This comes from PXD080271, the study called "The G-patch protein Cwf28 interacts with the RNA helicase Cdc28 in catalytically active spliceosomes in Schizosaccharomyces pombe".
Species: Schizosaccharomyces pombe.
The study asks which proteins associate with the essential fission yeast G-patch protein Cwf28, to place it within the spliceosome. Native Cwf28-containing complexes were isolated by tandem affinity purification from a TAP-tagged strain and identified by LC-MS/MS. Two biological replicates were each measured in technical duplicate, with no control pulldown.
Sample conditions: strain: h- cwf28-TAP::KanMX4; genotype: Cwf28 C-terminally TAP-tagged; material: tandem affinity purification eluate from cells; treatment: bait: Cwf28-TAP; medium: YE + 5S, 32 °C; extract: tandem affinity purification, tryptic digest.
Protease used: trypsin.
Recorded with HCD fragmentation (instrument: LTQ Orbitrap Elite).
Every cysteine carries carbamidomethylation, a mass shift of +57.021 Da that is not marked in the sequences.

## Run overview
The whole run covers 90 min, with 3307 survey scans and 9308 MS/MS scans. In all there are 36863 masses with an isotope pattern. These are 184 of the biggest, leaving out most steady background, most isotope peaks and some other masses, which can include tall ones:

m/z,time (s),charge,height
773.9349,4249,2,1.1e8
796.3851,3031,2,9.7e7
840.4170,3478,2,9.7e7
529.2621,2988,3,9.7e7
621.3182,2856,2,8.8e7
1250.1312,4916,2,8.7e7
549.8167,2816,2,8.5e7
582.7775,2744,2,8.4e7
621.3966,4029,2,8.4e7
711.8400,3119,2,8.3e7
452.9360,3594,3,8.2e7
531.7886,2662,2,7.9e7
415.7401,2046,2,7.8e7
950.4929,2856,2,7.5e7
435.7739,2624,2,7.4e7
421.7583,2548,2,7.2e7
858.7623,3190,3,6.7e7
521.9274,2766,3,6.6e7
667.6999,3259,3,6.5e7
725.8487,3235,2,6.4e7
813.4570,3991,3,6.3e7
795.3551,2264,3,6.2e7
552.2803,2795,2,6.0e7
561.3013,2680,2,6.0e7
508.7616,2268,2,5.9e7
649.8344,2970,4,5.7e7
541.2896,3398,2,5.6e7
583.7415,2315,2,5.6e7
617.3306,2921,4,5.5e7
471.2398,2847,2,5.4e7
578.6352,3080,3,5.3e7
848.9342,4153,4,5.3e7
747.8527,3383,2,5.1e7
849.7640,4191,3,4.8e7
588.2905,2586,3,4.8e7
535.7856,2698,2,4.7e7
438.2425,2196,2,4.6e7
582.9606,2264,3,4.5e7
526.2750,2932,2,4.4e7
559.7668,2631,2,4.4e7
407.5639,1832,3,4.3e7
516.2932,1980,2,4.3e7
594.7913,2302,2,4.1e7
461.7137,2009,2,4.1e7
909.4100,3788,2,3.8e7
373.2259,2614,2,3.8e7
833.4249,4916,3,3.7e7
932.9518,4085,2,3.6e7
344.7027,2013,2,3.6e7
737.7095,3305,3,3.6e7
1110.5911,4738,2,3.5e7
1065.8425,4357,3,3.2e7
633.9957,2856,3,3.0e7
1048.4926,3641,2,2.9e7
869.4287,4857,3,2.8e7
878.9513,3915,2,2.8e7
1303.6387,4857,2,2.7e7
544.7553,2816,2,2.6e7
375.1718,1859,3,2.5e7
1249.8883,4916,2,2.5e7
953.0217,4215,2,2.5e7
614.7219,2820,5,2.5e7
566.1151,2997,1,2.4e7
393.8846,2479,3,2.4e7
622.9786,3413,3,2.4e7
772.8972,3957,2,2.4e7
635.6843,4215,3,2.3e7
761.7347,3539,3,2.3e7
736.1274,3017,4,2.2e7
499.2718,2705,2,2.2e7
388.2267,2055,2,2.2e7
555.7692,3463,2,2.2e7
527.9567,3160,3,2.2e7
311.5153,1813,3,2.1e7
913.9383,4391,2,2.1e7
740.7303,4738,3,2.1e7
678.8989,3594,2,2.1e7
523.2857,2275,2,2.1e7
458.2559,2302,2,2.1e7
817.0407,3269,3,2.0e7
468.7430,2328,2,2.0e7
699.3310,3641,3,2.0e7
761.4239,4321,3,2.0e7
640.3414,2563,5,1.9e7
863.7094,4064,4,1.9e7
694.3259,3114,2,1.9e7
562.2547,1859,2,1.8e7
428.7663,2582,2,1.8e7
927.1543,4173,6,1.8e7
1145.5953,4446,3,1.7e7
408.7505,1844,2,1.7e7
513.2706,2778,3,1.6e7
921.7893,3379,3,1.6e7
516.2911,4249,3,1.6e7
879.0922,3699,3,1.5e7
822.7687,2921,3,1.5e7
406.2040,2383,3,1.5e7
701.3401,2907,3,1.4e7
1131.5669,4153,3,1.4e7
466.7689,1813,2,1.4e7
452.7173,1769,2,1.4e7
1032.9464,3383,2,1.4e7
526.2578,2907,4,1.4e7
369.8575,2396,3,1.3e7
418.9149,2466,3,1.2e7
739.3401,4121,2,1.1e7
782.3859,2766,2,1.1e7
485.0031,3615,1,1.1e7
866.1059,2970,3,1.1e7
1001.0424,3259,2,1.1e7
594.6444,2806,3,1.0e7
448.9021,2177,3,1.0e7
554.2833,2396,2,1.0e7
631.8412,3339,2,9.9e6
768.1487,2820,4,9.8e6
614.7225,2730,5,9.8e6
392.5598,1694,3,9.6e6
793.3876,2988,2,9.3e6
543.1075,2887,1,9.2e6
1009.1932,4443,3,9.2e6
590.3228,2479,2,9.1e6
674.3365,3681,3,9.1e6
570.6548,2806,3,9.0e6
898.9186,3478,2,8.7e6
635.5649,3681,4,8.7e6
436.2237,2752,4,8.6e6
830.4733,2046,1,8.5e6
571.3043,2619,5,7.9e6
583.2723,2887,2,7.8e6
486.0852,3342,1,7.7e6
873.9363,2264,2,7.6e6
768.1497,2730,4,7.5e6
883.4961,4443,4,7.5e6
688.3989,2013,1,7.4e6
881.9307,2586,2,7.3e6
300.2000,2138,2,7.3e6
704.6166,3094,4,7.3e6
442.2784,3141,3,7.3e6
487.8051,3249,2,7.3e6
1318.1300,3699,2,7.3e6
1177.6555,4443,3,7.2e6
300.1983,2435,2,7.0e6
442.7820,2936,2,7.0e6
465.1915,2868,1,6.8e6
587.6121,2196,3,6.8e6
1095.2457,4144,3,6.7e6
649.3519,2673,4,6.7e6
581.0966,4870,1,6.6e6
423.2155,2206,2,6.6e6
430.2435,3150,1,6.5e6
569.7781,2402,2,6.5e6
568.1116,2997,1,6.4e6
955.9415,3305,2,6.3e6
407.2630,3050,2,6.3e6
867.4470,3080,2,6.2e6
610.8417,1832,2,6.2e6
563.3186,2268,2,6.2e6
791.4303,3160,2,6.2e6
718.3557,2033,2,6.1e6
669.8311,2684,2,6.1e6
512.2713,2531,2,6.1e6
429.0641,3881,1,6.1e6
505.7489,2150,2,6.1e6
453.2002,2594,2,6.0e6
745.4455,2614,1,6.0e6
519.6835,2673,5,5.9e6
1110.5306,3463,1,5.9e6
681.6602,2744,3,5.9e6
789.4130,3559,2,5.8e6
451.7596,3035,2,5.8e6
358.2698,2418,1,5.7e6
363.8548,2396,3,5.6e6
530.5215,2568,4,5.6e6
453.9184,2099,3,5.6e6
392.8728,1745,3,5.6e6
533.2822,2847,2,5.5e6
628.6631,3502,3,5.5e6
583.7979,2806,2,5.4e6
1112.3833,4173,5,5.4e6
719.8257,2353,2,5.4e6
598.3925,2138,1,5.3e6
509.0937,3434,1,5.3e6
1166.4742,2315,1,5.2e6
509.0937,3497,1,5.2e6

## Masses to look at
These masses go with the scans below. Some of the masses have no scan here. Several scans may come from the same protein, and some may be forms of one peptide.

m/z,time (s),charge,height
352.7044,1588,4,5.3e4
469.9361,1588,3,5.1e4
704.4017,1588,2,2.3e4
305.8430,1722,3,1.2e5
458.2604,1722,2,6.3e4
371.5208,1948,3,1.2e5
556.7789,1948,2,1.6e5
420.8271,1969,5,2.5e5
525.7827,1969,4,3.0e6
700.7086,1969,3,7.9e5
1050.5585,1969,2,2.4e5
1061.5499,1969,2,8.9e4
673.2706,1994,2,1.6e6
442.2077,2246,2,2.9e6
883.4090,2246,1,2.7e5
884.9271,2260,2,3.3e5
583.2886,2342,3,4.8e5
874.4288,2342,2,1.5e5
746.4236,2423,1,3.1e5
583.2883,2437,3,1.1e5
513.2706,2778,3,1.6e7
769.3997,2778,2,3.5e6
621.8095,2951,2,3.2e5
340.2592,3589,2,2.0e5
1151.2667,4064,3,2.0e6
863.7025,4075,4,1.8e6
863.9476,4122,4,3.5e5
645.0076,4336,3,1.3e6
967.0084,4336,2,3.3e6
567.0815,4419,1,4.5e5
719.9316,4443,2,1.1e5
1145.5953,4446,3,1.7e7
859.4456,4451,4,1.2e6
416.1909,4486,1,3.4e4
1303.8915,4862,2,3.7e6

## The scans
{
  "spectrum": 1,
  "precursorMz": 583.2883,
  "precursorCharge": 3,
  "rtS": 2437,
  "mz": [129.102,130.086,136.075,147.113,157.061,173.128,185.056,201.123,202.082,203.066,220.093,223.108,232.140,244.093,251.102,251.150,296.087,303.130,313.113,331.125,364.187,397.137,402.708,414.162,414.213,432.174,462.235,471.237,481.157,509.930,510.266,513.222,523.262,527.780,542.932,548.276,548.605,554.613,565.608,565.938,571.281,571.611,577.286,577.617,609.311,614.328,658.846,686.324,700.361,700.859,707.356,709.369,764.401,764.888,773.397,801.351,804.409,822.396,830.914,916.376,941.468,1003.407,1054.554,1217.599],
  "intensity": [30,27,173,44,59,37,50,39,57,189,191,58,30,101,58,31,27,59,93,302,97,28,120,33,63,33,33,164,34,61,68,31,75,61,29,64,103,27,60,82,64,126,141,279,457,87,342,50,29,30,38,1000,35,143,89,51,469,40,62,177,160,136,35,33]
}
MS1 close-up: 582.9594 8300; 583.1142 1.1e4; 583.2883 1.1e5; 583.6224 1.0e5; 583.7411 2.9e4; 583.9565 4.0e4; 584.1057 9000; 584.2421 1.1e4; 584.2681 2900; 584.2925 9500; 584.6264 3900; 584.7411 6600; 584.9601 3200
Peptide matches:
#1 SN(+0.98)QTVYIHPSSSVAEK [0.90]
#2 SNQ(+0.98)TVYIHPSSSVAEK [0.05]
Labelled peaks (first sequence): 147.113 -> y1, 707.356 -> y7, 804.409 -> y8, 402.708 -> y8²⁺, 941.468 -> y9, 471.237 -> y9²⁺, 1054.554 -> y10, 527.780 -> y10²⁺, 609.311 -> y11²⁺, 658.846 -> y12²⁺, 709.369 -> y13²⁺, 773.397 -> y14²⁺, 830.914 -> y15²⁺, 203.066 -> b2, 331.125 -> b3, 432.174 -> b4, 129.102 -> y1-H2O, 130.086 -> y1-NH3, 462.235 -> y9-H2O²⁺, 700.361 -> y13-H2O²⁺, 700.859 -> y13-NH3²⁺, 764.401 -> y14-H2O²⁺, 764.888 -> y14-NH3²⁺, 822.396 -> y15-NH3²⁺, 185.056 -> b2-H2O, 313.113 -> b3-H2O, 414.162 -> b4-H2O, 303.130 -> a3, 577.286 -> parent-H2O³⁺, 577.617 -> parent-NH3³⁺, 173.128 -> internal TV-CO, 201.123 -> internal TV, 244.093 -> internal N(+0.98)Q, 251.150 -> internal IH, 364.187 -> internal TVY, 414.213 -> internal YIH, 136.075 -> Imm-Y

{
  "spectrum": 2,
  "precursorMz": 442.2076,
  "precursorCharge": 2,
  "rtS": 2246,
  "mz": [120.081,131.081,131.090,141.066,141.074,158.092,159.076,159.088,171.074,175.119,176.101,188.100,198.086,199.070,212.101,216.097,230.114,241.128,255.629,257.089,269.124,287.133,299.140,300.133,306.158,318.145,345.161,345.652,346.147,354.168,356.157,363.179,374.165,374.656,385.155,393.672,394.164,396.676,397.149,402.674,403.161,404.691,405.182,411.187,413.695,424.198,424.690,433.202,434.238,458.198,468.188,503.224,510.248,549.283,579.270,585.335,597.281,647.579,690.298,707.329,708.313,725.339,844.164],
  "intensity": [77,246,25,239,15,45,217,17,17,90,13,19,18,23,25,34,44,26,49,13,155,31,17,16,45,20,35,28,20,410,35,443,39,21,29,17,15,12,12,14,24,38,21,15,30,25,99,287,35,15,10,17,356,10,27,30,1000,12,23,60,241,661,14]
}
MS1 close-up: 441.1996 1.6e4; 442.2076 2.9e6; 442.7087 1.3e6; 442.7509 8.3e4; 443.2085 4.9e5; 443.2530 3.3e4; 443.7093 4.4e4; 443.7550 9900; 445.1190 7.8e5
Peptide matches:
#1 GTQSFGMR [0.99]
Labelled peaks: 175.119 -> y1, 306.158 -> y2, 363.179 -> y3, 510.248 -> y4, 255.629 -> y4²⁺, 597.281 -> y5, 299.140 -> y5²⁺, 725.339 -> y6, 413.695 -> y7²⁺, 159.076 -> b2, 287.133 -> b3, 374.165 -> b4, 158.092 -> y1-NH3, 579.270 -> y5-H2O, 707.329 -> y6-H2O, 708.313 -> y6-NH3, 354.168 -> y6-H2O²⁺, 404.691 -> y7-H2O²⁺, 405.182 -> y7-NH3²⁺, 141.066 -> b2-H2O, 269.124 -> b3-H2O, 356.157 -> b4-H2O, 503.224 -> b5-H2O, 131.081 -> a2, 433.202 -> parent-H2O²⁺, 198.086 -> internal QS-H2O, 212.101 -> internal TQ-H2O, 216.097 -> internal QS, 230.114 -> internal TQ, 120.081 -> Imm-F

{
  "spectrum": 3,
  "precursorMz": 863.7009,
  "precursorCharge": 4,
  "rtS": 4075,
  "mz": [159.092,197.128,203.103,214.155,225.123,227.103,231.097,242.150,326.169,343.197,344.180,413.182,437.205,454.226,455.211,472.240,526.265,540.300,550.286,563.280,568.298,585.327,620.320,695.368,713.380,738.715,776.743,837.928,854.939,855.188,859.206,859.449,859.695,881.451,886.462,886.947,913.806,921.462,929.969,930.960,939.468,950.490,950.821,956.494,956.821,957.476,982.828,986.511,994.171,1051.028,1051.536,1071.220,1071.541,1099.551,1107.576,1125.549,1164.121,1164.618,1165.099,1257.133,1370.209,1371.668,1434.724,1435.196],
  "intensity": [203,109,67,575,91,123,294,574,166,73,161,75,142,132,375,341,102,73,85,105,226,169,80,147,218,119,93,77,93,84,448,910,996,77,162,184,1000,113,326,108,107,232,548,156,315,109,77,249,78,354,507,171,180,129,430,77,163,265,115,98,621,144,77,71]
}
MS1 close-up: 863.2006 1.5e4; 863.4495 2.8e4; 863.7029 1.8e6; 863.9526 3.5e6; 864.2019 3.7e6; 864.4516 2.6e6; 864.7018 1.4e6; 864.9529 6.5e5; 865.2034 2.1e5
Peptide matches:
#1 QITEIQPEWLLEISPHYFKPENIEELQK [0.99]
Labelled peaks: 1099.551 -> y9, 550.286 -> y9²⁺, 837.928 -> y13²⁺, 886.462 -> y14²⁺, 929.969 -> y15²⁺, 620.320 -> y15³⁺, 986.511 -> y16²⁺, 1051.028 -> y17²⁺, 1107.576 -> y18²⁺, 738.715 -> y18³⁺, 1164.121 -> y19²⁺, 1257.133 -> y20²⁺, 881.451 -> y21³⁺, 1370.209 -> y22²⁺, 913.806 -> y22³⁺, 956.494 -> y23³⁺, 994.171 -> y24³⁺, 242.150 -> b2, 343.197 -> b3, 472.240 -> b4, 585.327 -> b5, 713.380 -> b6, 939.468 -> b8, 1125.549 -> b9, 225.123 -> b2-NH3, 326.169 -> b3-NH3, 454.226 -> b4-H2O, 455.211 -> b4-NH3, 568.298 -> b5-NH3, 695.368 -> b6-H2O, 921.462 -> b8-H2O, 214.155 -> a2, 859.206 -> parent-H2O⁴⁺, 859.449 -> parent-NH3⁴⁺, 203.103 -> internal TE-CO, 227.103 -> internal PE, 231.097 -> internal TE, 344.180 -> internal ITE, 413.182 -> internal PEW, 526.265 -> internal PEWL, 159.092 -> Imm-W, 859.695 -> parent-NH3⁴⁺ iso1, 956.821 -> y23³⁺ iso1, 1051.536 -> y17²⁺ iso1, 1164.618 -> y19²⁺ iso1

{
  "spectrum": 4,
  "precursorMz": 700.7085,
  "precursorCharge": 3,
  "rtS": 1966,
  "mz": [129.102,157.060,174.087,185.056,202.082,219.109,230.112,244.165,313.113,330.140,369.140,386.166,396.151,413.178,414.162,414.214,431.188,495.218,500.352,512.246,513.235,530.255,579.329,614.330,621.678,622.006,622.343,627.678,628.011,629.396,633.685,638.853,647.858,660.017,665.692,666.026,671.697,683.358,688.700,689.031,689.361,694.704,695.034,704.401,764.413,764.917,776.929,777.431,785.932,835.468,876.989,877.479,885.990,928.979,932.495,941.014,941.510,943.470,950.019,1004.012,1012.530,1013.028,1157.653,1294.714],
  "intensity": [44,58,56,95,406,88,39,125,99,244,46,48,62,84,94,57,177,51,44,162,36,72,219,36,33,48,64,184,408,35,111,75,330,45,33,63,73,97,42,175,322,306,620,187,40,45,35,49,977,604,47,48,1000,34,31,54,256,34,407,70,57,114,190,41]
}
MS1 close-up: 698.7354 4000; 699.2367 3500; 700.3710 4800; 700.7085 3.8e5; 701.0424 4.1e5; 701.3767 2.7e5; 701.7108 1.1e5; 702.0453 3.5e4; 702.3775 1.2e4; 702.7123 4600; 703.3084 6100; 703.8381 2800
Peptide matches:
#1 SNQTVYIHPSSSVAEKKPK [0.99]
Labelled peaks: 244.165 -> y2, 500.352 -> y4, 629.396 -> y5, 1157.653 -> y11, 579.329 -> y11²⁺, 1294.714 -> y12, 647.858 -> y12²⁺, 704.401 -> y13²⁺, 785.932 -> y14²⁺, 835.468 -> y15²⁺, 885.990 -> y16²⁺, 950.019 -> y17²⁺, 633.685 -> y17³⁺, 671.697 -> y18³⁺, 202.082 -> b2, 330.140 -> b3, 431.188 -> b4, 530.255 -> b5, 943.470 -> b8, 928.979 -> b17²⁺, 129.102 -> y1-H2O, 638.853 -> y12-H2O²⁺, 776.929 -> y14-H2O²⁺, 876.989 -> y16-H2O²⁺, 877.479 -> y16-NH3²⁺, 941.014 -> y17-H2O²⁺, 941.510 -> y17-NH3²⁺, 185.056 -> b2-NH3, 313.113 -> b3-NH3, 413.178 -> b4-H2O, 414.162 -> b4-NH3, 512.246 -> b5-H2O, 513.235 -> b5-NH3, 174.087 -> a2, 694.704 -> parent-H2O³⁺, 695.034 -> parent-NH3³⁺, 230.112 -> internal QT, 414.214 -> internal YIH, 777.431 -> y14-H2O²⁺ iso1

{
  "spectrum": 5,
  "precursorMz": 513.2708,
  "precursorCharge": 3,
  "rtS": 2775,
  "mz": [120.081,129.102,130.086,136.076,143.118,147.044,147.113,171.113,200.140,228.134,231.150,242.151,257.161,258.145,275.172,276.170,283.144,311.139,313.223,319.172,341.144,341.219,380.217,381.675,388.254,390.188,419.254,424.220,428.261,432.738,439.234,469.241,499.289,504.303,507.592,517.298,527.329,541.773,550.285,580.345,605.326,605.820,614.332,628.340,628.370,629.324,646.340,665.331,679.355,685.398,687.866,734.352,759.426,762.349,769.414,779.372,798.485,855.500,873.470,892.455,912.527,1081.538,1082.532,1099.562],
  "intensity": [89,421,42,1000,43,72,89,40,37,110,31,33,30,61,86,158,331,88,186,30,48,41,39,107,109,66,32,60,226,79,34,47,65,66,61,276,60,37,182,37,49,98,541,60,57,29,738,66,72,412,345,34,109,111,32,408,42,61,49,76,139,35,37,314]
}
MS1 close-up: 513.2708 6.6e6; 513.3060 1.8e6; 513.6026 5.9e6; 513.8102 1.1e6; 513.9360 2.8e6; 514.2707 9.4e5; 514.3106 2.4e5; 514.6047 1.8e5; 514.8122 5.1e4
Peptide matches:
#1 YFKPENIEELQK [0.90]
Labelled peaks: 147.113 -> y1, 275.172 -> y2, 388.254 -> y3, 517.298 -> y4, 646.340 -> y5, 759.426 -> y6, 380.217 -> y6²⁺, 873.470 -> y7, 1099.562 -> y9, 550.285 -> y9²⁺, 614.332 -> y10²⁺, 687.866 -> y11²⁺, 311.139 -> b2, 439.234 -> b3, 665.331 -> b5, 779.372 -> b6, 390.188 -> b6²⁺, 892.455 -> b7, 129.102 -> y1-H2O, 130.086 -> y1-NH3, 257.161 -> y2-H2O, 258.145 -> y2-NH3, 499.289 -> y4-H2O, 1082.532 -> y9-NH3, 541.773 -> y9-NH3²⁺, 605.326 -> y10-H2O²⁺, 605.820 -> y10-NH3²⁺, 679.355 -> y11-NH3²⁺, 762.349 -> b6-NH3, 381.675 -> b6-NH3²⁺, 283.144 -> a2, 507.592 -> parent-NH3³⁺, 200.140 -> internal NI-CO, 228.134 -> internal NI, 242.151 -> internal LQ, 276.170 -> internal FK, 341.144 -> internal PEN, 469.241 -> internal KPEN, 120.081 -> Imm-F, 136.076 -> Imm-Y

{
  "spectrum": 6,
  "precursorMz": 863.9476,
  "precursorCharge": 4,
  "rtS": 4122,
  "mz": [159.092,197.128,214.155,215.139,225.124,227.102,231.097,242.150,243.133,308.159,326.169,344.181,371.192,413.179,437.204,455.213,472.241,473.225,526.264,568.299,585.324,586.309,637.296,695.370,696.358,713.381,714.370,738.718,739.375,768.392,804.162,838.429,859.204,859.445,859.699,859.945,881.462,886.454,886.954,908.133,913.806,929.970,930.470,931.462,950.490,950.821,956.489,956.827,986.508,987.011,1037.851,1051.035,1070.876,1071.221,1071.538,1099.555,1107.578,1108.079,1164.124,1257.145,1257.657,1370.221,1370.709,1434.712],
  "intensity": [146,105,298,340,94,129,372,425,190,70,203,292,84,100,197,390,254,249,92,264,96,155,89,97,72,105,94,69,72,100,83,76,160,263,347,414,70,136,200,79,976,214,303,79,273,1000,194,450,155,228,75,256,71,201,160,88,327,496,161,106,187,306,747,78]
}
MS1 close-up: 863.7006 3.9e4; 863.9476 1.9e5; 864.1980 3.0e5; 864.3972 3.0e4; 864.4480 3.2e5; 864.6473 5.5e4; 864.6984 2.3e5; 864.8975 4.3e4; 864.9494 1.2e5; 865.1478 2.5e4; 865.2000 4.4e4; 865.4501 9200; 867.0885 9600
Compared with scan 3, the neutral mass is about 0.99 Da heavier. Shared peaks include that scan's y18²⁺, y18³⁺, y19²⁺, y20²⁺, y21³⁺, y22²⁺, y22³⁺ and y23³⁺. Shifted by that mass: that scan's b2 to 243.133, b3 to 344.181, b4 to 473.225, b5 to 586.309, b6 to 714.370.
Peptide matches:
#1 Q(+0.98)ITEIQPEWLLEISPHYFKPENIEELQK [0.60]
#2 QITEIQPEWLLEISPHYFKPENIEELQ(+0.98)K [0.15]
#3 QITEIQPEWLLEISPHYFKPEN(+0.98)IEELQK [0.10]
Labelled peaks (first sequence): 1099.555 -> y9, 886.454 -> y14²⁺, 929.970 -> y15²⁺, 986.508 -> y16²⁺, 1051.035 -> y17²⁺, 1107.578 -> y18²⁺, 738.718 -> y18³⁺, 1164.124 -> y19²⁺, 1257.145 -> y20²⁺, 838.429 -> y20³⁺, 881.462 -> y21³⁺, 1370.221 -> y22²⁺, 913.806 -> y22³⁺, 956.489 -> y23³⁺, 1070.876 -> y26³⁺, 243.133 -> b2, 344.181 -> b3, 473.225 -> b4, 586.309 -> b5, 714.370 -> b6, 225.124 -> b2-H2O, 326.169 -> b3-H2O, 455.213 -> b4-H2O, 568.299 -> b5-H2O, 696.358 -> b6-H2O, 215.139 -> a2, 859.445 -> parent-H2O⁴⁺, 859.699 -> parent-NH3⁴⁺, 214.155 -> internal IQ-CO, 227.102 -> internal PE, 231.097 -> internal TE, 242.150 -> internal IQ, 371.192 -> internal EIQ, 413.179 -> internal PEW, 472.241 -> internal TEIQ, 526.264 -> internal PEWL, 768.392 -> internal PEWLLE, 159.092 -> Imm-W, 859.945 -> parent-NH3⁴⁺ iso1, 886.954 -> y14²⁺ iso1, 930.470 -> y15²⁺ iso1, 956.827 -> y23³⁺ iso1, 987.011 -> y16²⁺ iso1, 1108.079 -> y18²⁺ iso1, 1257.657 -> y20²⁺ iso1

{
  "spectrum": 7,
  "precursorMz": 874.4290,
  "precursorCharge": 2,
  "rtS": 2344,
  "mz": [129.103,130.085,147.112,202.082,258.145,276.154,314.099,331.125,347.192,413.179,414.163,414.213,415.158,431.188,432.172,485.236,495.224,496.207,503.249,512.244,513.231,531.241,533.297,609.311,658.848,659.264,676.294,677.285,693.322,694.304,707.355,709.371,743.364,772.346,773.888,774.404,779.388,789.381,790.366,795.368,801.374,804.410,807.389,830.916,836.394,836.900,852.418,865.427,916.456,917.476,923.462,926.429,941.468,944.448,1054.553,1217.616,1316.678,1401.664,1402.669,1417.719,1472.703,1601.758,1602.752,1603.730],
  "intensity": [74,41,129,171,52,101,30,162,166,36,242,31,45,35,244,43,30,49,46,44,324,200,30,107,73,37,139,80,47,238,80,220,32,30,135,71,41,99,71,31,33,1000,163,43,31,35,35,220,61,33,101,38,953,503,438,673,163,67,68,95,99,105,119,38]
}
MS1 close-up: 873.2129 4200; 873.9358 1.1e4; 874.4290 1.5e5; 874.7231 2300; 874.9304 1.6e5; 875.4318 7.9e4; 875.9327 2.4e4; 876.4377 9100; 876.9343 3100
The same neutral mass as scan 1, at another charge, but 2 min earlier. A modification may sit on another residue here, which would move the fragments between the two sites. The peaks in common include that scan's y7, y8, y9, y10, y11²⁺, y12²⁺, y13²⁺ and y15²⁺.
Peptide matches:
#1 SNQ(+0.98)TVYIHPSSSVAEK [0.99]
Labelled peaks: 147.112 -> y1, 276.154 -> y2, 347.192 -> y3, 533.297 -> y5, 707.355 -> y7, 804.410 -> y8, 941.468 -> y9, 1054.553 -> y10, 1217.616 -> y11, 609.311 -> y11²⁺, 1316.678 -> y12, 658.848 -> y12²⁺, 709.371 -> y13²⁺, 773.888 -> y14²⁺, 830.916 -> y15²⁺, 202.082 -> b2, 331.125 -> b3, 432.172 -> b4, 531.241 -> b5, 694.304 -> b6, 807.389 -> b7, 944.448 -> b8, 1401.664 -> b13, 1472.703 -> b14, 1601.758 -> b15, 801.374 -> b15²⁺, 129.103 -> y1-H2O, 130.085 -> y1-NH3, 258.145 -> y2-H2O, 923.462 -> y9-H2O, 314.099 -> b3-NH3, 414.163 -> b4-H2O, 513.231 -> b5-H2O, 676.294 -> b6-H2O, 789.381 -> b7-H2O, 790.366 -> b7-NH3, 926.429 -> b8-H2O, 512.244 -> b9-H2O²⁺, 503.249 -> a5, 779.388 -> a7, 916.456 -> a8, 865.427 -> parent-H2O²⁺, 414.213 -> internal YIH, 1402.669 -> b13 iso1, 1602.752 -> b15 iso1

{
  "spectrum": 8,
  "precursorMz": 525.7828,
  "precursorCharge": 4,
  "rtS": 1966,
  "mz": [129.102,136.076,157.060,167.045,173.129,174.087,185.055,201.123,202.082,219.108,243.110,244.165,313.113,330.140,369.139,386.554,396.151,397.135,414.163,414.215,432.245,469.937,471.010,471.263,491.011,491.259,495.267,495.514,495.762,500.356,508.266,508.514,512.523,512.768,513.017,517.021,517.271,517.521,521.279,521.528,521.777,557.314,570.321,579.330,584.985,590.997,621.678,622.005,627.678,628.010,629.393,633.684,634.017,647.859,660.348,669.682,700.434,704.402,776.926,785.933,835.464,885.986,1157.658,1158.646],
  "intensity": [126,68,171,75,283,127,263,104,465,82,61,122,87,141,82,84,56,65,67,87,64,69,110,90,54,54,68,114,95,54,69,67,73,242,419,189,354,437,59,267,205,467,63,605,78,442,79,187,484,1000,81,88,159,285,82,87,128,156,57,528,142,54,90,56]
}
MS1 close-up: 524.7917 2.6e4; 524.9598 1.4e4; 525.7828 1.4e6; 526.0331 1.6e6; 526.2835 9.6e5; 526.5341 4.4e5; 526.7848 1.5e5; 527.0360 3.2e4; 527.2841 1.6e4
The same neutral mass as scan 4, at another charge and at about the same time. Shared peaks include that scan's y11, y11²⁺, y12²⁺, y13²⁺, y14²⁺, y15²⁺, y16²⁺ and y17³⁺.
Peptide matches:
#1 SNQTVYIHPSSSVAEKKPK [0.99]
Labelled peaks: 244.165 -> y2, 500.356 -> y4, 629.393 -> y5, 700.434 -> y6, 1157.658 -> y11, 579.330 -> y11²⁺, 386.554 -> y11³⁺, 647.859 -> y12²⁺, 432.245 -> y12³⁺, 704.402 -> y13²⁺, 469.937 -> y13³⁺, 785.933 -> y14²⁺, 835.464 -> y15²⁺, 557.314 -> y15³⁺, 885.986 -> y16²⁺, 590.997 -> y16³⁺, 633.684 -> y17³⁺, 202.082 -> b2, 330.140 -> b3, 129.102 -> y1-H2O, 570.321 -> y11-H2O²⁺, 776.926 -> y14-H2O²⁺, 185.055 -> b2-NH3, 313.113 -> b3-NH3, 414.163 -> b4-NH3, 174.087 -> a2, 521.279 -> parent-H2O⁴⁺, 521.528 -> parent-NH3⁴⁺, 173.129 -> internal TV-CO, 201.123 -> internal TV, 243.110 -> internal NQ, 414.215 -> internal YIH, 136.076 -> Imm-Y, 521.777 -> parent-NH3⁴⁺ iso1, 634.017 -> y17³⁺ iso1

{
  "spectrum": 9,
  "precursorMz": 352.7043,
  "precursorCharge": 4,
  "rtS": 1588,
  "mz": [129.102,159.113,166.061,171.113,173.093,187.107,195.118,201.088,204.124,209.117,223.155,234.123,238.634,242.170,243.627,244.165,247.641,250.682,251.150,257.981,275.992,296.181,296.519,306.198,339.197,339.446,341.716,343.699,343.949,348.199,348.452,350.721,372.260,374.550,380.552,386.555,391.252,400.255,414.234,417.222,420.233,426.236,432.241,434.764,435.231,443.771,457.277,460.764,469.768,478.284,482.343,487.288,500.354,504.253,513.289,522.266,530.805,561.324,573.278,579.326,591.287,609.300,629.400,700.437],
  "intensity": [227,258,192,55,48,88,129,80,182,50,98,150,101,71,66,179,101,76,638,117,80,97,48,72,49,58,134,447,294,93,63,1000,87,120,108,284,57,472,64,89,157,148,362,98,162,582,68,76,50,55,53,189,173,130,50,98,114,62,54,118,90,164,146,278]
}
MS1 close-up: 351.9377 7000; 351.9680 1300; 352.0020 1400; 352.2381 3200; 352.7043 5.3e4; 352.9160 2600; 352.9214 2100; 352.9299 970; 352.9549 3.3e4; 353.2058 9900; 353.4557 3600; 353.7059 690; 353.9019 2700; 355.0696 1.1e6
Relative to scan 8, this peptide measures about 692.31 Da lighter. The peaks in common include that scan's y2, y4, y5, y6, y11²⁺, y11³⁺ and y12³⁺.
Peptide matches:
#1 IHPSSSVAEKKPK [0.99]
Labelled peaks: 244.165 -> y2, 372.260 -> y3, 500.354 -> y4, 250.682 -> y4²⁺, 629.400 -> y5, 700.437 -> y6, 350.721 -> y6²⁺, 400.255 -> y7²⁺, 443.771 -> y8²⁺, 296.181 -> y8³⁺, 487.288 -> y9²⁺, 530.805 -> y10²⁺, 579.326 -> y11²⁺, 386.555 -> y11³⁺, 432.241 -> y12³⁺, 251.150 -> b2, 348.199 -> b3, 435.231 -> b4, 522.266 -> b5, 609.300 -> b6, 129.102 -> y1-H2O, 482.343 -> y4-H2O, 242.170 -> y4-NH3²⁺, 306.198 -> y5-H2O²⁺, 341.716 -> y6-H2O²⁺, 391.252 -> y7-H2O²⁺, 434.764 -> y8-H2O²⁺, 478.284 -> y9-H2O²⁺, 417.222 -> b4-H2O, 209.117 -> b4-H2O²⁺, 504.253 -> b5-H2O, 591.287 -> b6-H2O, 223.155 -> a2, 348.452 -> parent-NH3⁴⁺, 159.113 -> internal SV-CO, 171.113 -> internal VA, 173.093 -> internal AE-CO, 187.107 -> internal SV, 201.088 -> internal AE, 457.277 -> internal AEKK

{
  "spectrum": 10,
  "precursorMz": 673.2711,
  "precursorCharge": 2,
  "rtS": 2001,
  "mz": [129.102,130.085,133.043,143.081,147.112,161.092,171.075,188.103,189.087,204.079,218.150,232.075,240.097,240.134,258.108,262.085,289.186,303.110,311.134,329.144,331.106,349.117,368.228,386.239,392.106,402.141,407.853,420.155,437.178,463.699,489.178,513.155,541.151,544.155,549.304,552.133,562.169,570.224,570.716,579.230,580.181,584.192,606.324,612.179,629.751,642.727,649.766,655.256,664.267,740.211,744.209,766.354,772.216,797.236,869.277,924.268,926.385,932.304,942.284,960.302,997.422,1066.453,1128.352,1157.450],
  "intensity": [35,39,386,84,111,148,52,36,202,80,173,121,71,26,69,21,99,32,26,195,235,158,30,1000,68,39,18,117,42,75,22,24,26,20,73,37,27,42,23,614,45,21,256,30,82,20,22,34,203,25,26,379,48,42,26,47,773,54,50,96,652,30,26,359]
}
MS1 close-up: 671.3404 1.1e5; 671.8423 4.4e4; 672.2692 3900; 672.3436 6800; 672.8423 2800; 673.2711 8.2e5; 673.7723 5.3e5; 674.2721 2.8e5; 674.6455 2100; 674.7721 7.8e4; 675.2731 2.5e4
Peptide matches:
#1 STCACCGYPAAK [0.99]
Labelled peaks: 147.112 -> y1, 218.150 -> y2, 289.186 -> y3, 386.239 -> y4, 549.304 -> y5, 606.324 -> y6, 766.354 -> y7, 926.385 -> y8, 463.699 -> y8²⁺, 997.422 -> y9, 1157.450 -> y10, 579.230 -> y10²⁺, 629.751 -> y11²⁺, 189.087 -> b2, 349.117 -> b3, 420.155 -> b4, 580.181 -> b5, 740.211 -> b6, 797.236 -> b7, 960.302 -> b8, 129.102 -> y1-H2O, 130.085 -> y1-NH3, 368.228 -> y4-H2O, 570.716 -> y10-NH3²⁺, 171.075 -> b2-H2O, 331.106 -> b3-H2O, 402.141 -> b4-H2O, 562.169 -> b5-H2O, 942.284 -> b8-H2O, 161.092 -> a2, 932.304 -> a8, 664.267 -> parent-H2O²⁺, 143.081 -> internal AA, 204.079 -> internal CA-CO, 232.075 -> internal CA, 240.134 -> internal PAA, 262.085 -> internal TC, 392.106 -> internal CAC, 541.151 -> internal CCGY, 552.133 -> internal CACC, 133.043 -> Imm-C(cam)

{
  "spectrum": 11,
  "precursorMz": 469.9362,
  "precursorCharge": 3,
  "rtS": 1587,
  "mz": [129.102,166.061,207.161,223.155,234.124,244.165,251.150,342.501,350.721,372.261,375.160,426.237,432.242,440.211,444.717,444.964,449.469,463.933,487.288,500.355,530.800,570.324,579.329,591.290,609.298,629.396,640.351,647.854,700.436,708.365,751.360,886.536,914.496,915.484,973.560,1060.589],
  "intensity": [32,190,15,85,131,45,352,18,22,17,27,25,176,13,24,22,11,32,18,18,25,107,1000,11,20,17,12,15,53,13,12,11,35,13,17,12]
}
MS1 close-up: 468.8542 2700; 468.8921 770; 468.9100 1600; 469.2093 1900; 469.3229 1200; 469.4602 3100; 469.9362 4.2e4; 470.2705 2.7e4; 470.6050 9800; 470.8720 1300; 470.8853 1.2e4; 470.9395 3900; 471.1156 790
The same neutral mass as scan 9, at another charge and at about the same time. The peaks in common include scan 9's y4, y5, y6, y6²⁺, y9²⁺, y10²⁺, y11²⁺ and y12³⁺.
Peptide matches:
#1 IHPSSSVAEKKPK [0.99]
Labelled peaks: 244.165 -> y2, 372.261 -> y3, 500.355 -> y4, 629.396 -> y5, 700.436 -> y6, 350.721 -> y6²⁺, 886.536 -> y8, 973.560 -> y9, 487.288 -> y9²⁺, 1060.589 -> y10, 530.800 -> y10²⁺, 579.329 -> y11²⁺, 647.854 -> y12²⁺, 432.242 -> y12³⁺, 251.150 -> b2, 609.298 -> b6, 708.365 -> b7, 129.102 -> y1-H2O, 570.324 -> y11-H2O²⁺, 591.290 -> b6-H2O, 223.155 -> a2, 463.933 -> parent-H2O³⁺

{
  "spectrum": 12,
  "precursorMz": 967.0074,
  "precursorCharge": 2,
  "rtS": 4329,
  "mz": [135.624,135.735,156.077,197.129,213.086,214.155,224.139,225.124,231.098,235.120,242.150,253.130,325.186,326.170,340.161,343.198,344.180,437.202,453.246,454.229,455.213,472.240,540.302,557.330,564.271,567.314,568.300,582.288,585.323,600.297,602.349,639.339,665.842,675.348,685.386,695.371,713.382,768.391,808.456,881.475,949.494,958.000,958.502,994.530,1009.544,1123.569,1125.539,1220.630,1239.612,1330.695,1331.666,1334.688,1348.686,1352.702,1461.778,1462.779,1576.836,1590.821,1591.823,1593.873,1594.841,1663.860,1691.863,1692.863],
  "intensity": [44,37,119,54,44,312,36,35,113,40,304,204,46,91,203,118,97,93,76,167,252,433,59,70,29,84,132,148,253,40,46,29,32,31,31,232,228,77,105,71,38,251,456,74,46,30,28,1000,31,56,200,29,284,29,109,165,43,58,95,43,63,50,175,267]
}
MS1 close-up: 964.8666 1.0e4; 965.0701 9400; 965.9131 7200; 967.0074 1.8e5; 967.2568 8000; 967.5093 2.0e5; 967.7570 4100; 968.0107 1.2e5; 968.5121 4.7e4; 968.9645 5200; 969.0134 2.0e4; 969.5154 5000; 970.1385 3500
Against scan 3, the neutral mass is about 1518.77 Da lighter. Recurring here: that scan's b2, b3, b4, b5 and b6.
Peptide matches:
#1 QITEIQPEWLLEISPH [0.99]
Labelled peaks: 156.077 -> y1, 253.130 -> y2, 340.161 -> y3, 453.246 -> y4, 582.288 -> y5, 695.371 -> y6, 808.456 -> y7, 994.530 -> y8, 1123.569 -> y9, 1220.630 -> y10, 1348.686 -> y11, 1461.778 -> y12, 1590.821 -> y13, 1691.863 -> y14, 242.150 -> b2, 343.198 -> b3, 472.240 -> b4, 585.323 -> b5, 713.382 -> b6, 235.120 -> y2-H2O, 564.271 -> y5-H2O, 1331.666 -> y11-NH3, 665.842 -> y11-H2O²⁺, 224.139 -> b2-H2O, 225.124 -> b2-NH3, 325.186 -> b3-H2O, 326.170 -> b3-NH3, 454.229 -> b4-H2O, 455.213 -> b4-NH3, 567.314 -> b5-H2O, 568.300 -> b5-NH3, 1334.688 -> b11-NH3, 1576.836 -> b13-NH3, 1663.860 -> b14-NH3, 214.155 -> a2, 557.330 -> a5, 685.386 -> a6, 958.000 -> parent-H2O²⁺, 958.502 -> parent-NH3²⁺, 213.086 -> internal TE-H2O, 231.098 -> internal TE, 344.180 -> internal ITE, 768.391 -> internal PEWLLE, 1462.779 -> y12 iso1, 1591.823 -> y13 iso1, 1692.863 -> y14 iso1

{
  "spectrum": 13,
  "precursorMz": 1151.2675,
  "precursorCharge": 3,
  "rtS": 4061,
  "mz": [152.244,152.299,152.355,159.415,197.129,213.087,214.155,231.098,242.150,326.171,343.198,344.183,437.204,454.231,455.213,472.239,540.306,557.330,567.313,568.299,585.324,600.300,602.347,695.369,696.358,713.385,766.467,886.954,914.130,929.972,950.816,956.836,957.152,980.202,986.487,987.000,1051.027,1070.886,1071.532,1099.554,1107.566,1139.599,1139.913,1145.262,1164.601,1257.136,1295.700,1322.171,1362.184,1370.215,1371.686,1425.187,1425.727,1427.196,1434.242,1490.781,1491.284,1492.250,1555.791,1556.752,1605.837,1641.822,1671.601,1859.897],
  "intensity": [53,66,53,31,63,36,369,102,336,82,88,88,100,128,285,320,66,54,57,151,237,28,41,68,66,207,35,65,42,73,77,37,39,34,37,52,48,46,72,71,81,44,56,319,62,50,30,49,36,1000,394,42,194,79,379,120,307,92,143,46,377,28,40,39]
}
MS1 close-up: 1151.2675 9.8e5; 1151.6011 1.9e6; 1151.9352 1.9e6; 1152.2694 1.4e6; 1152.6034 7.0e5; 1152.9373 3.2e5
The same neutral mass as scan 3, in a different charge state and at about the same time. The peaks in common include that scan's b5, b6, y9, y15²⁺, y17²⁺, y18²⁺, y20²⁺ and y22²⁺.
Peptide matches:
#1 QITEIQPEWLLEISPHYFKPENIEELQK [0.90]
Labelled peaks: 1099.554 -> y9, 929.972 -> y15²⁺, 1051.027 -> y17²⁺, 1107.566 -> y18²⁺, 1257.136 -> y20²⁺, 1370.215 -> y22²⁺, 1434.242 -> y23²⁺, 1490.781 -> y24²⁺, 1605.837 -> y26²⁺, 1070.886 -> y26³⁺, 242.150 -> b2, 343.198 -> b3, 472.239 -> b4, 585.324 -> b5, 713.385 -> b6, 1425.727 -> y23-NH3²⁺, 326.171 -> b3-NH3, 454.231 -> b4-H2O, 455.213 -> b4-NH3, 567.313 -> b5-H2O, 568.299 -> b5-NH3, 695.369 -> b6-H2O, 696.358 -> b6-NH3, 214.155 -> a2, 557.330 -> a5, 1145.262 -> parent-H2O³⁺, 213.087 -> internal TE-H2O, 231.098 -> internal TE, 344.183 -> internal ITE, 1491.284 -> y24²⁺ iso1

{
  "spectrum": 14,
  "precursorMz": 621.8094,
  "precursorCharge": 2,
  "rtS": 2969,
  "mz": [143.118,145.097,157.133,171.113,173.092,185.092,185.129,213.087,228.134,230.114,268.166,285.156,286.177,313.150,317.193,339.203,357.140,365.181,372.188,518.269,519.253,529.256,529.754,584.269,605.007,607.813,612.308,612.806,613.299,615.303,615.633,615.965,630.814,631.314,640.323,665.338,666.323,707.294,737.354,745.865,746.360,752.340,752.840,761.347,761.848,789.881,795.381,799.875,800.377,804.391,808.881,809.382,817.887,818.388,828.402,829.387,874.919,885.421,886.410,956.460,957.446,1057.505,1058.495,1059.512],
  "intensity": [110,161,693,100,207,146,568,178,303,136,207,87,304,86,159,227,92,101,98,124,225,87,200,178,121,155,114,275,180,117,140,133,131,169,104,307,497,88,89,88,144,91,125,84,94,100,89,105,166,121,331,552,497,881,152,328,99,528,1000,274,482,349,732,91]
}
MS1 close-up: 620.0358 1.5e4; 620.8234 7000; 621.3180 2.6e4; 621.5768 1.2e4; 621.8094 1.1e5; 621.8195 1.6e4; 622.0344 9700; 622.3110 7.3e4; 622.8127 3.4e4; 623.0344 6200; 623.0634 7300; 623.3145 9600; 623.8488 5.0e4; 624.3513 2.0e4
Peptide matches:
#1 AITAGYFSN(+0.98)AAR [0.95]
Labelled peaks: 317.193 -> y3, 519.253 -> y5, 666.323 -> y6, 829.387 -> y7, 886.410 -> y8, 957.446 -> y9, 1058.495 -> y10, 529.754 -> y10²⁺, 185.129 -> b2, 286.177 -> b3, 268.166 -> b3-H2O, 339.203 -> b4-H2O, 157.133 -> a2, 612.806 -> parent-H2O²⁺, 613.299 -> parent-NH3²⁺, 145.097 -> internal TA-CO, 173.092 -> internal TA, 230.114 -> internal TAG

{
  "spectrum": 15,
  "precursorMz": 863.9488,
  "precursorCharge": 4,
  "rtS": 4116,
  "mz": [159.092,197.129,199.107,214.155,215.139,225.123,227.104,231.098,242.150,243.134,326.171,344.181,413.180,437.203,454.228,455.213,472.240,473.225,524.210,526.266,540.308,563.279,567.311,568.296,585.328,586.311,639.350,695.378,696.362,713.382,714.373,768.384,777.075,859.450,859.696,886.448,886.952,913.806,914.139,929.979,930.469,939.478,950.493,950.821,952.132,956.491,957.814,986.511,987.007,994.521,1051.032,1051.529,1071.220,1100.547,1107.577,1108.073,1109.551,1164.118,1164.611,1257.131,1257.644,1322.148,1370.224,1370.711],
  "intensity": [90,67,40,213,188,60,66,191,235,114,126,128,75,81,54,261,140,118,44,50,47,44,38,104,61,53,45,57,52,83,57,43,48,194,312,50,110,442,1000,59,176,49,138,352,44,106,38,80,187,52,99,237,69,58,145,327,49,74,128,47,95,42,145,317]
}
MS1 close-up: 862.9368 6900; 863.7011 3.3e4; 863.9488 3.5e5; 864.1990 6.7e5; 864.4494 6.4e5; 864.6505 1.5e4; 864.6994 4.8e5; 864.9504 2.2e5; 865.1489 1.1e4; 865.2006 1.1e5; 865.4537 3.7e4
Peptide matches:
#1 QITEIQPEWLLEISPHYFKPENIEELQ(+0.98)K [0.40]
#2 QITEIQPEWLLEISPHYFKPEN(+0.98)IEELQK [0.30]
Labelled peaks (first sequence): 1100.547 -> y9, 886.952 -> y14²⁺, 930.469 -> y15²⁺, 987.007 -> y16²⁺, 1051.529 -> y17²⁺, 1108.073 -> y18²⁺, 1164.611 -> y19²⁺, 1257.644 -> y20²⁺, 1322.148 -> y21²⁺, 1370.711 -> y22²⁺, 914.139 -> y22³⁺, 994.521 -> y24³⁺, 1071.220 -> y26³⁺, 242.150 -> b2, 472.240 -> b4, 585.328 -> b5, 713.382 -> b6, 939.478 -> b8, 225.123 -> b2-NH3, 326.171 -> b3-NH3, 454.228 -> b4-H2O, 455.213 -> b4-NH3, 567.311 -> b5-H2O, 568.296 -> b5-NH3, 695.378 -> b6-H2O, 696.362 -> b6-NH3, 214.155 -> a2, 859.450 -> parent-H2O⁴⁺, 859.696 -> parent-NH3⁴⁺, 197.129 -> internal IT-H2O, 199.107 -> internal PE-CO, 215.139 -> internal IT, 227.104 -> internal PE, 231.098 -> internal TE, 243.134 -> internal EI, 344.181 -> internal ITE, 413.180 -> internal PEW, 526.266 -> internal PEWL, 639.350 -> internal PEWLL, 159.092 -> Imm-W

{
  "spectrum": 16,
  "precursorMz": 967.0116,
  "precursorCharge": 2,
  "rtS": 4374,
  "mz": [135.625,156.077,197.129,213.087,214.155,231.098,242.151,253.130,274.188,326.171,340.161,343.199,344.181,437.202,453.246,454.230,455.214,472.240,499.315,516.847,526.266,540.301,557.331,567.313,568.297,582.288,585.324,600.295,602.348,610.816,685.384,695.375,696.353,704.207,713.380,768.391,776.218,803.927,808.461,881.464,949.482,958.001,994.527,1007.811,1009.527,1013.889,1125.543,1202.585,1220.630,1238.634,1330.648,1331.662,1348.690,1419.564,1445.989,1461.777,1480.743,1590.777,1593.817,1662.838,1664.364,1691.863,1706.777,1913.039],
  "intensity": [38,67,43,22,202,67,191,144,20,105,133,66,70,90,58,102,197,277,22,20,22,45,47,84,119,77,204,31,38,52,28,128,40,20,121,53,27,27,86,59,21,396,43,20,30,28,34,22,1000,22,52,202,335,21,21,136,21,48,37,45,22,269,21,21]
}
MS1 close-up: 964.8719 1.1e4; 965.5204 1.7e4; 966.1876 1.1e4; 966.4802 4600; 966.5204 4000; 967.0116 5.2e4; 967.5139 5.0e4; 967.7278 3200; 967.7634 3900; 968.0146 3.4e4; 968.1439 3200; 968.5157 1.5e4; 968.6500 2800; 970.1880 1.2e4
Same precursor as scan 12. Recurring here: that scan's y5, y6, y7, y8, y10, y11, y12 and y14.
Peptide matches:
#1 QITEIQPEWLLEISPH [0.99]
Labelled peaks: 156.077 -> y1, 253.130 -> y2, 340.161 -> y3, 453.246 -> y4, 582.288 -> y5, 695.375 -> y6, 808.461 -> y7, 994.527 -> y8, 1220.630 -> y10, 610.816 -> y10²⁺, 1348.690 -> y11, 1461.777 -> y12, 1691.863 -> y14, 242.151 -> b2, 343.199 -> b3, 472.240 -> b4, 585.324 -> b5, 713.380 -> b6, 1125.543 -> b9, 1238.634 -> b10, 1331.662 -> y11-NH3, 326.171 -> b3-NH3, 454.230 -> b4-H2O, 455.214 -> b4-NH3, 567.313 -> b5-H2O, 568.297 -> b5-NH3, 696.353 -> b6-NH3, 214.155 -> a2, 557.331 -> a5, 685.384 -> a6, 958.001 -> parent-H2O²⁺, 213.087 -> internal TE-H2O, 231.098 -> internal TE, 344.181 -> internal ITE, 526.266 -> internal PEWL, 768.391 -> internal PEWLLE

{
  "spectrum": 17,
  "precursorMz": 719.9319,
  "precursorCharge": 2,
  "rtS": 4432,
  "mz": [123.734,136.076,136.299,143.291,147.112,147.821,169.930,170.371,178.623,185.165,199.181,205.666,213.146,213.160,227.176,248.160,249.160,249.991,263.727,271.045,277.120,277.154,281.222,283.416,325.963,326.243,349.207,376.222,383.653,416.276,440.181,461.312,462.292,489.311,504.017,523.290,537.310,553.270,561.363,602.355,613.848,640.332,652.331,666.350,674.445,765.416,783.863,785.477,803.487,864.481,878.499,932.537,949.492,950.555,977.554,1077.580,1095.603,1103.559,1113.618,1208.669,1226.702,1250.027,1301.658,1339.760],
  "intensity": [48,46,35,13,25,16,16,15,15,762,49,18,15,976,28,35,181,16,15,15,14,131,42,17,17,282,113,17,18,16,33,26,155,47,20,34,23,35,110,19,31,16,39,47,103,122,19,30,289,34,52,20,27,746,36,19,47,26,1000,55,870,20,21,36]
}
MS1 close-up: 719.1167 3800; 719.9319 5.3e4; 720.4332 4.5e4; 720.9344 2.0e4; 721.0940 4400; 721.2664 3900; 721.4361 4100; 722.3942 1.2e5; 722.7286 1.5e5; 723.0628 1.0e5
Peptide matches:
#1 VIIYFELVLTTK [0.99]
Labelled peaks: 147.112 -> y1, 248.160 -> y2, 349.207 -> y3, 462.292 -> y4, 561.363 -> y5, 674.445 -> y6, 803.487 -> y7, 950.555 -> y8, 1113.618 -> y9, 1226.702 -> y10, 213.160 -> b2, 326.243 -> b3, 489.311 -> b4, 765.416 -> b6, 878.499 -> b7, 785.477 -> y7-H2O, 932.537 -> y8-H2O, 1095.603 -> y9-H2O, 185.165 -> a2, 461.312 -> a4, 199.181 -> internal II-CO, 227.176 -> internal II, 249.160 -> internal IY-CO, 277.120 -> internal FE, 277.154 -> internal IY, 440.181 -> internal YFE, 537.310 -> internal IIYF, 136.076 -> Imm-Y

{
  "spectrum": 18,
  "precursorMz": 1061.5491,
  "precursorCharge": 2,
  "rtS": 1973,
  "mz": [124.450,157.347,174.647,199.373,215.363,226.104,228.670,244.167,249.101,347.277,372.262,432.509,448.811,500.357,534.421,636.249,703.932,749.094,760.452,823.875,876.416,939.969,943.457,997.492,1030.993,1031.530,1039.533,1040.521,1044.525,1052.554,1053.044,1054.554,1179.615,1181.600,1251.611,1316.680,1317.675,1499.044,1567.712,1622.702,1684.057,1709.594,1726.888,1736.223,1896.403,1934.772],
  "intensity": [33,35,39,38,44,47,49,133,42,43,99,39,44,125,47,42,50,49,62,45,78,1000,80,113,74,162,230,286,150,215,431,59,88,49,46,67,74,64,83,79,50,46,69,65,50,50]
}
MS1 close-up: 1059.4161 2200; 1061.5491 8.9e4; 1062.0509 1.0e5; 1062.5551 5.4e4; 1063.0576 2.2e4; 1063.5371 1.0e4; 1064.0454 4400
Peptide matches: none found

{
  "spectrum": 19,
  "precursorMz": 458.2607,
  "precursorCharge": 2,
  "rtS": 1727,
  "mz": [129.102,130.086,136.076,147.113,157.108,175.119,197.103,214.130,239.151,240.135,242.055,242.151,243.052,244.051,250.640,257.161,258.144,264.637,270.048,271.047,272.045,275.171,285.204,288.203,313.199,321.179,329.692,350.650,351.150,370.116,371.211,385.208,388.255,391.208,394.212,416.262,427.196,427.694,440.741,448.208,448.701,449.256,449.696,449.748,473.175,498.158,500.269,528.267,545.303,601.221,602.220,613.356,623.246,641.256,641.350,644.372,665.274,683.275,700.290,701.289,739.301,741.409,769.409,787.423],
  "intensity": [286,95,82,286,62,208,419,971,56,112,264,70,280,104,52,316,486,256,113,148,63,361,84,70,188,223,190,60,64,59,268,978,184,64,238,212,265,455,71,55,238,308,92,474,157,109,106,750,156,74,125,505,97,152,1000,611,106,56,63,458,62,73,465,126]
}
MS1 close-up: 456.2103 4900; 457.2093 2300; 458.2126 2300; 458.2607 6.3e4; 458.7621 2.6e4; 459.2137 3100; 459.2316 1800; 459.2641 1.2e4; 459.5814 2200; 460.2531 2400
Peptide matches:
#1 RSFHIQK [0.90]
Labelled peaks: 147.113 -> y1, 275.171 -> y2, 388.255 -> y3, 391.208 -> b3, 528.267 -> b4, 264.637 -> b4²⁺, 641.350 -> b5, 321.179 -> b5²⁺, 769.409 -> b6, 385.208 -> b6²⁺, 129.102 -> y1-H2O, 130.086 -> y1-NH3, 257.161 -> y2-H2O, 258.144 -> y2-NH3, 741.409 -> y6-H2O, 500.269 -> a4, 613.356 -> a5, 449.256 -> parent-H2O²⁺, 449.748 -> parent-NH3²⁺, 242.151 -> internal IQ

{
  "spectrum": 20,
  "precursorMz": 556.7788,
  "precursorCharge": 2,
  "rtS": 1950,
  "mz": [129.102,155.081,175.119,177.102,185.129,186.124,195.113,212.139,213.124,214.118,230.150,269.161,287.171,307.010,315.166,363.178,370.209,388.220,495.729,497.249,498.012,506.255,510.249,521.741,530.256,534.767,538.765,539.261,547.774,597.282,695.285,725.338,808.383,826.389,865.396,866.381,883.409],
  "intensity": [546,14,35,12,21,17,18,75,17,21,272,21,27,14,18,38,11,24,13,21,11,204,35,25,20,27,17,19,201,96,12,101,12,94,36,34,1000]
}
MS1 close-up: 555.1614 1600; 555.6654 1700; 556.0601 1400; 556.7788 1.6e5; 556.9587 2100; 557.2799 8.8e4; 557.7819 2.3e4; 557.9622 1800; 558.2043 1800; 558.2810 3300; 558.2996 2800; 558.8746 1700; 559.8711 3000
Relative to scan 2, this peptide measures about 229.14 Da heavier. The peaks in common include scan 2's y1, y3, y4, y5 and y6. Moved by the same mass: that scan's b2 to 388.220 (b4 here).
Peptide matches:
#1 TKGTQSFGMR [0.99]
Labelled peaks: 175.119 -> y1, 363.178 -> y3, 510.249 -> y4, 597.282 -> y5, 725.338 -> y6, 826.389 -> y7, 883.409 -> y8, 506.255 -> y9²⁺, 230.150 -> b2, 287.171 -> b3, 388.220 -> b4, 808.383 -> y7-H2O, 865.396 -> y8-H2O, 866.381 -> y8-NH3, 497.249 -> y9-H2O²⁺, 212.139 -> b2-H2O, 213.124 -> b2-NH3, 269.161 -> b3-H2O, 370.209 -> b4-H2O, 547.774 -> parent-H2O²⁺, 186.124 -> internal KG

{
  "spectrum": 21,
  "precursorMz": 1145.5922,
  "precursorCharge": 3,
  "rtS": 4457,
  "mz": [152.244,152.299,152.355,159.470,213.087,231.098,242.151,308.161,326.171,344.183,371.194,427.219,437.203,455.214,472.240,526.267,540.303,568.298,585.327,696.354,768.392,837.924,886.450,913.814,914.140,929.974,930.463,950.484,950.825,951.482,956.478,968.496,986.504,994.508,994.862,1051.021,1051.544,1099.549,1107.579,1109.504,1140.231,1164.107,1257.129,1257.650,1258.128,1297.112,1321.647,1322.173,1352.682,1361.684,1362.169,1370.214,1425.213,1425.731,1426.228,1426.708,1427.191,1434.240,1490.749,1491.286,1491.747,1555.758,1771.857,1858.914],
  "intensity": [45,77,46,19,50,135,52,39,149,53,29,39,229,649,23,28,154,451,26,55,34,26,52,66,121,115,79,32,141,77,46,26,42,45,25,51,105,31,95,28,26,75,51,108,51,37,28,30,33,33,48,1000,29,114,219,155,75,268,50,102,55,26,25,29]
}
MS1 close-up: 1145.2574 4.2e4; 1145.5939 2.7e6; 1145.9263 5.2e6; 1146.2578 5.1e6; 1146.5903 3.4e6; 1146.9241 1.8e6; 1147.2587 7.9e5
Relative to scan 3, this peptide measures about 17.02 Da lighter. Recurring here: scan 3's y13²⁺, y14²⁺, y15²⁺, y16²⁺, y17²⁺, y18²⁺, y19²⁺ and y22²⁺. Shifted by that mass: that scan's b3 to 326.171, b4 to 455.214, b5 to 568.298, b6 to 696.354.
Peptide matches:
#1 (-17.03)-QITEIQPEWLLEISPHYFKPENIEELQK [0.90]
Labelled peaks: 1099.549 -> y9, 837.924 -> y13²⁺, 886.450 -> y14²⁺, 1858.914 -> y15, 929.974 -> y15²⁺, 986.504 -> y16²⁺, 1051.021 -> y17²⁺, 1107.579 -> y18²⁺, 1164.107 -> y19²⁺, 1370.214 -> y22²⁺, 1434.240 -> y23²⁺, 1490.749 -> y24²⁺, 326.171 -> b3, 455.214 -> b4, 568.298 -> b5, 696.354 -> b6, 1361.684 -> y22-NH3²⁺, 1425.213 -> y23-H2O²⁺, 1425.731 -> y23-NH3²⁺, 308.161 -> b3-H2O, 437.203 -> b4-H2O, 427.219 -> a4, 540.303 -> a5, 213.087 -> internal TE-H2O, 231.098 -> internal TE, 242.151 -> internal IQ, 344.183 -> internal ITE, 371.194 -> internal EIQ, 472.240 -> internal TEIQ, 526.267 -> internal PEWL, 768.392 -> internal PEWLLE, 1426.228 -> y23-NH3²⁺ iso1

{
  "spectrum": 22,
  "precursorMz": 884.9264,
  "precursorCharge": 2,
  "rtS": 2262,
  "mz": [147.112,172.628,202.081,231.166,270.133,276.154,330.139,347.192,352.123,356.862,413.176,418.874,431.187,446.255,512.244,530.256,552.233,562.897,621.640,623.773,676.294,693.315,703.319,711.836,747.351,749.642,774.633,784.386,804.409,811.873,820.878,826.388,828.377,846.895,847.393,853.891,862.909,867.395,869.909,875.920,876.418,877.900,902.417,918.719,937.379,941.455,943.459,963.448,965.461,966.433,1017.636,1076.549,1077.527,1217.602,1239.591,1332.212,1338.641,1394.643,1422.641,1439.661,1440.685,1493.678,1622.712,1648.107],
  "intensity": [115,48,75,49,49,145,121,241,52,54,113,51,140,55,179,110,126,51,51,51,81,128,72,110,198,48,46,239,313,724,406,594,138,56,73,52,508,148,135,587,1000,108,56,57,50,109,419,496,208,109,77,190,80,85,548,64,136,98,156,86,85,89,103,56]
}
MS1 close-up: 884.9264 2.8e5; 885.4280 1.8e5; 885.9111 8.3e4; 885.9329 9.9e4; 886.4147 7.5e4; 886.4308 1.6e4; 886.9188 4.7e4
Peptide matches: unidentified

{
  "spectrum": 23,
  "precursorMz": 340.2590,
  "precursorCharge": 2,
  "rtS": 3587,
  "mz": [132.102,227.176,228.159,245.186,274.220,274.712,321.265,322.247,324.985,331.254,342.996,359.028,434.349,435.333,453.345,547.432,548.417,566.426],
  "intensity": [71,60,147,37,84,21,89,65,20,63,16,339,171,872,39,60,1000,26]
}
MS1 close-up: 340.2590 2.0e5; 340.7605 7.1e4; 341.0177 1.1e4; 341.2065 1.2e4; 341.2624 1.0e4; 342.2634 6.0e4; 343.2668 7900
Peptide matches: unknown

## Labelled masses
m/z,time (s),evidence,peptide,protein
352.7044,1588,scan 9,IHPSSSVAEKKPK,cdc28
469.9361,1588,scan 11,IHPSSSVAEKKPK,cdc28
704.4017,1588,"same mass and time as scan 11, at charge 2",IHPSSSVAEKKPK,cdc28
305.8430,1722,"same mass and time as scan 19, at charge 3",RSFHIQK,rpl3702 (or a close relative)
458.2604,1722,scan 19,RSFHIQK,rpl3702 (or a close relative)
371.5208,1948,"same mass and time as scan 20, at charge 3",TKGTQSFGMR,rpl3702 (or a close relative)
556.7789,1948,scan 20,TKGTQSFGMR,rpl3702 (or a close relative)
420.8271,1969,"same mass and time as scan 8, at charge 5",SNQTVYIHPSSSVAEKKPK,cdc28
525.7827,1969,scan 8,SNQTVYIHPSSSVAEKKPK,cdc28
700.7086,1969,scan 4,SNQTVYIHPSSSVAEKKPK,cdc28
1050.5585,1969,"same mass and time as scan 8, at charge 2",SNQTVYIHPSSSVAEKKPK,cdc28
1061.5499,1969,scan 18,unknown,-
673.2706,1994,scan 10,STCACCGYPAAK,rpl3702 (or a close relative)
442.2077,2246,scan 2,GTQSFGMR,rpl3702 (or a close relative)
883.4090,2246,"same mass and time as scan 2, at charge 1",GTQSFGMR,rpl3702 (or a close relative)
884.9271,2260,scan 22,unknown,-
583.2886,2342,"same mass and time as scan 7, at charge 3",SNQ(+0.98)TVYIHPSSSVAEK,cdc28
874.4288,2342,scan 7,SNQ(+0.98)TVYIHPSSSVAEK,cdc28
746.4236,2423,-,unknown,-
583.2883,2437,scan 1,SN(+0.98)QTVYIHPSSSVAEK (site uncertain),cdc28
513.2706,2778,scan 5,YFKPENIEELQK,cdc28
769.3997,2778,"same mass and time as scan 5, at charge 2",YFKPENIEELQK,cdc28
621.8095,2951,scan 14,AITAGYFSN(+0.98)AAR,cdc28
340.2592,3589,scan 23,unknown,-
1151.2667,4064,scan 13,QITEIQPEWLLEISPHYFKPENIEELQK,cdc28
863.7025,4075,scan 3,QITEIQPEWLLEISPHYFKPENIEELQK,cdc28
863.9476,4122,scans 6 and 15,Q(+0.98)ITEIQPEWLLEISPHYFKPENIEELQK (site uncertain),cdc28
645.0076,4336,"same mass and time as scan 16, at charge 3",QITEIQPEWLLEISPH,cdc28
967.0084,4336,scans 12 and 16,QITEIQPEWLLEISPH,cdc28
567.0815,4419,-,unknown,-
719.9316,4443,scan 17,VIIYFELVLTTK,cdc28
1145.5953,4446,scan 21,(-17.03)-QITEIQPEWLLEISPHYFKPENIEELQK,cdc28
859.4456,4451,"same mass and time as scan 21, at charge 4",(-17.03)-QITEIQPEWLLEISPHYFKPENIEELQK,cdc28
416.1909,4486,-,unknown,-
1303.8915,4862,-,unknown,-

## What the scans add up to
- Scans 1, 3, 4, 5, 6, 7, 8, 9, 11, 12, 13, 14, 16, 17 and 21: 8 peptides of Pre-mRNA-splicing factor ATP-dependent RNA helicase-like protein cdc28 (cdc28, Q10752). These scans cover residues 962-973, 986-1016 and 1021-1048 of its 1055 residues. Scan 15 may belong here too.
- Scans 2, 10, 19 and 20: 4 peptides of Large ribosomal subunit protein eL37B (rpl3702, P05733). These scans cover residues 2-11 and 25-43 of its 91 residues. Each could also come from a close relative.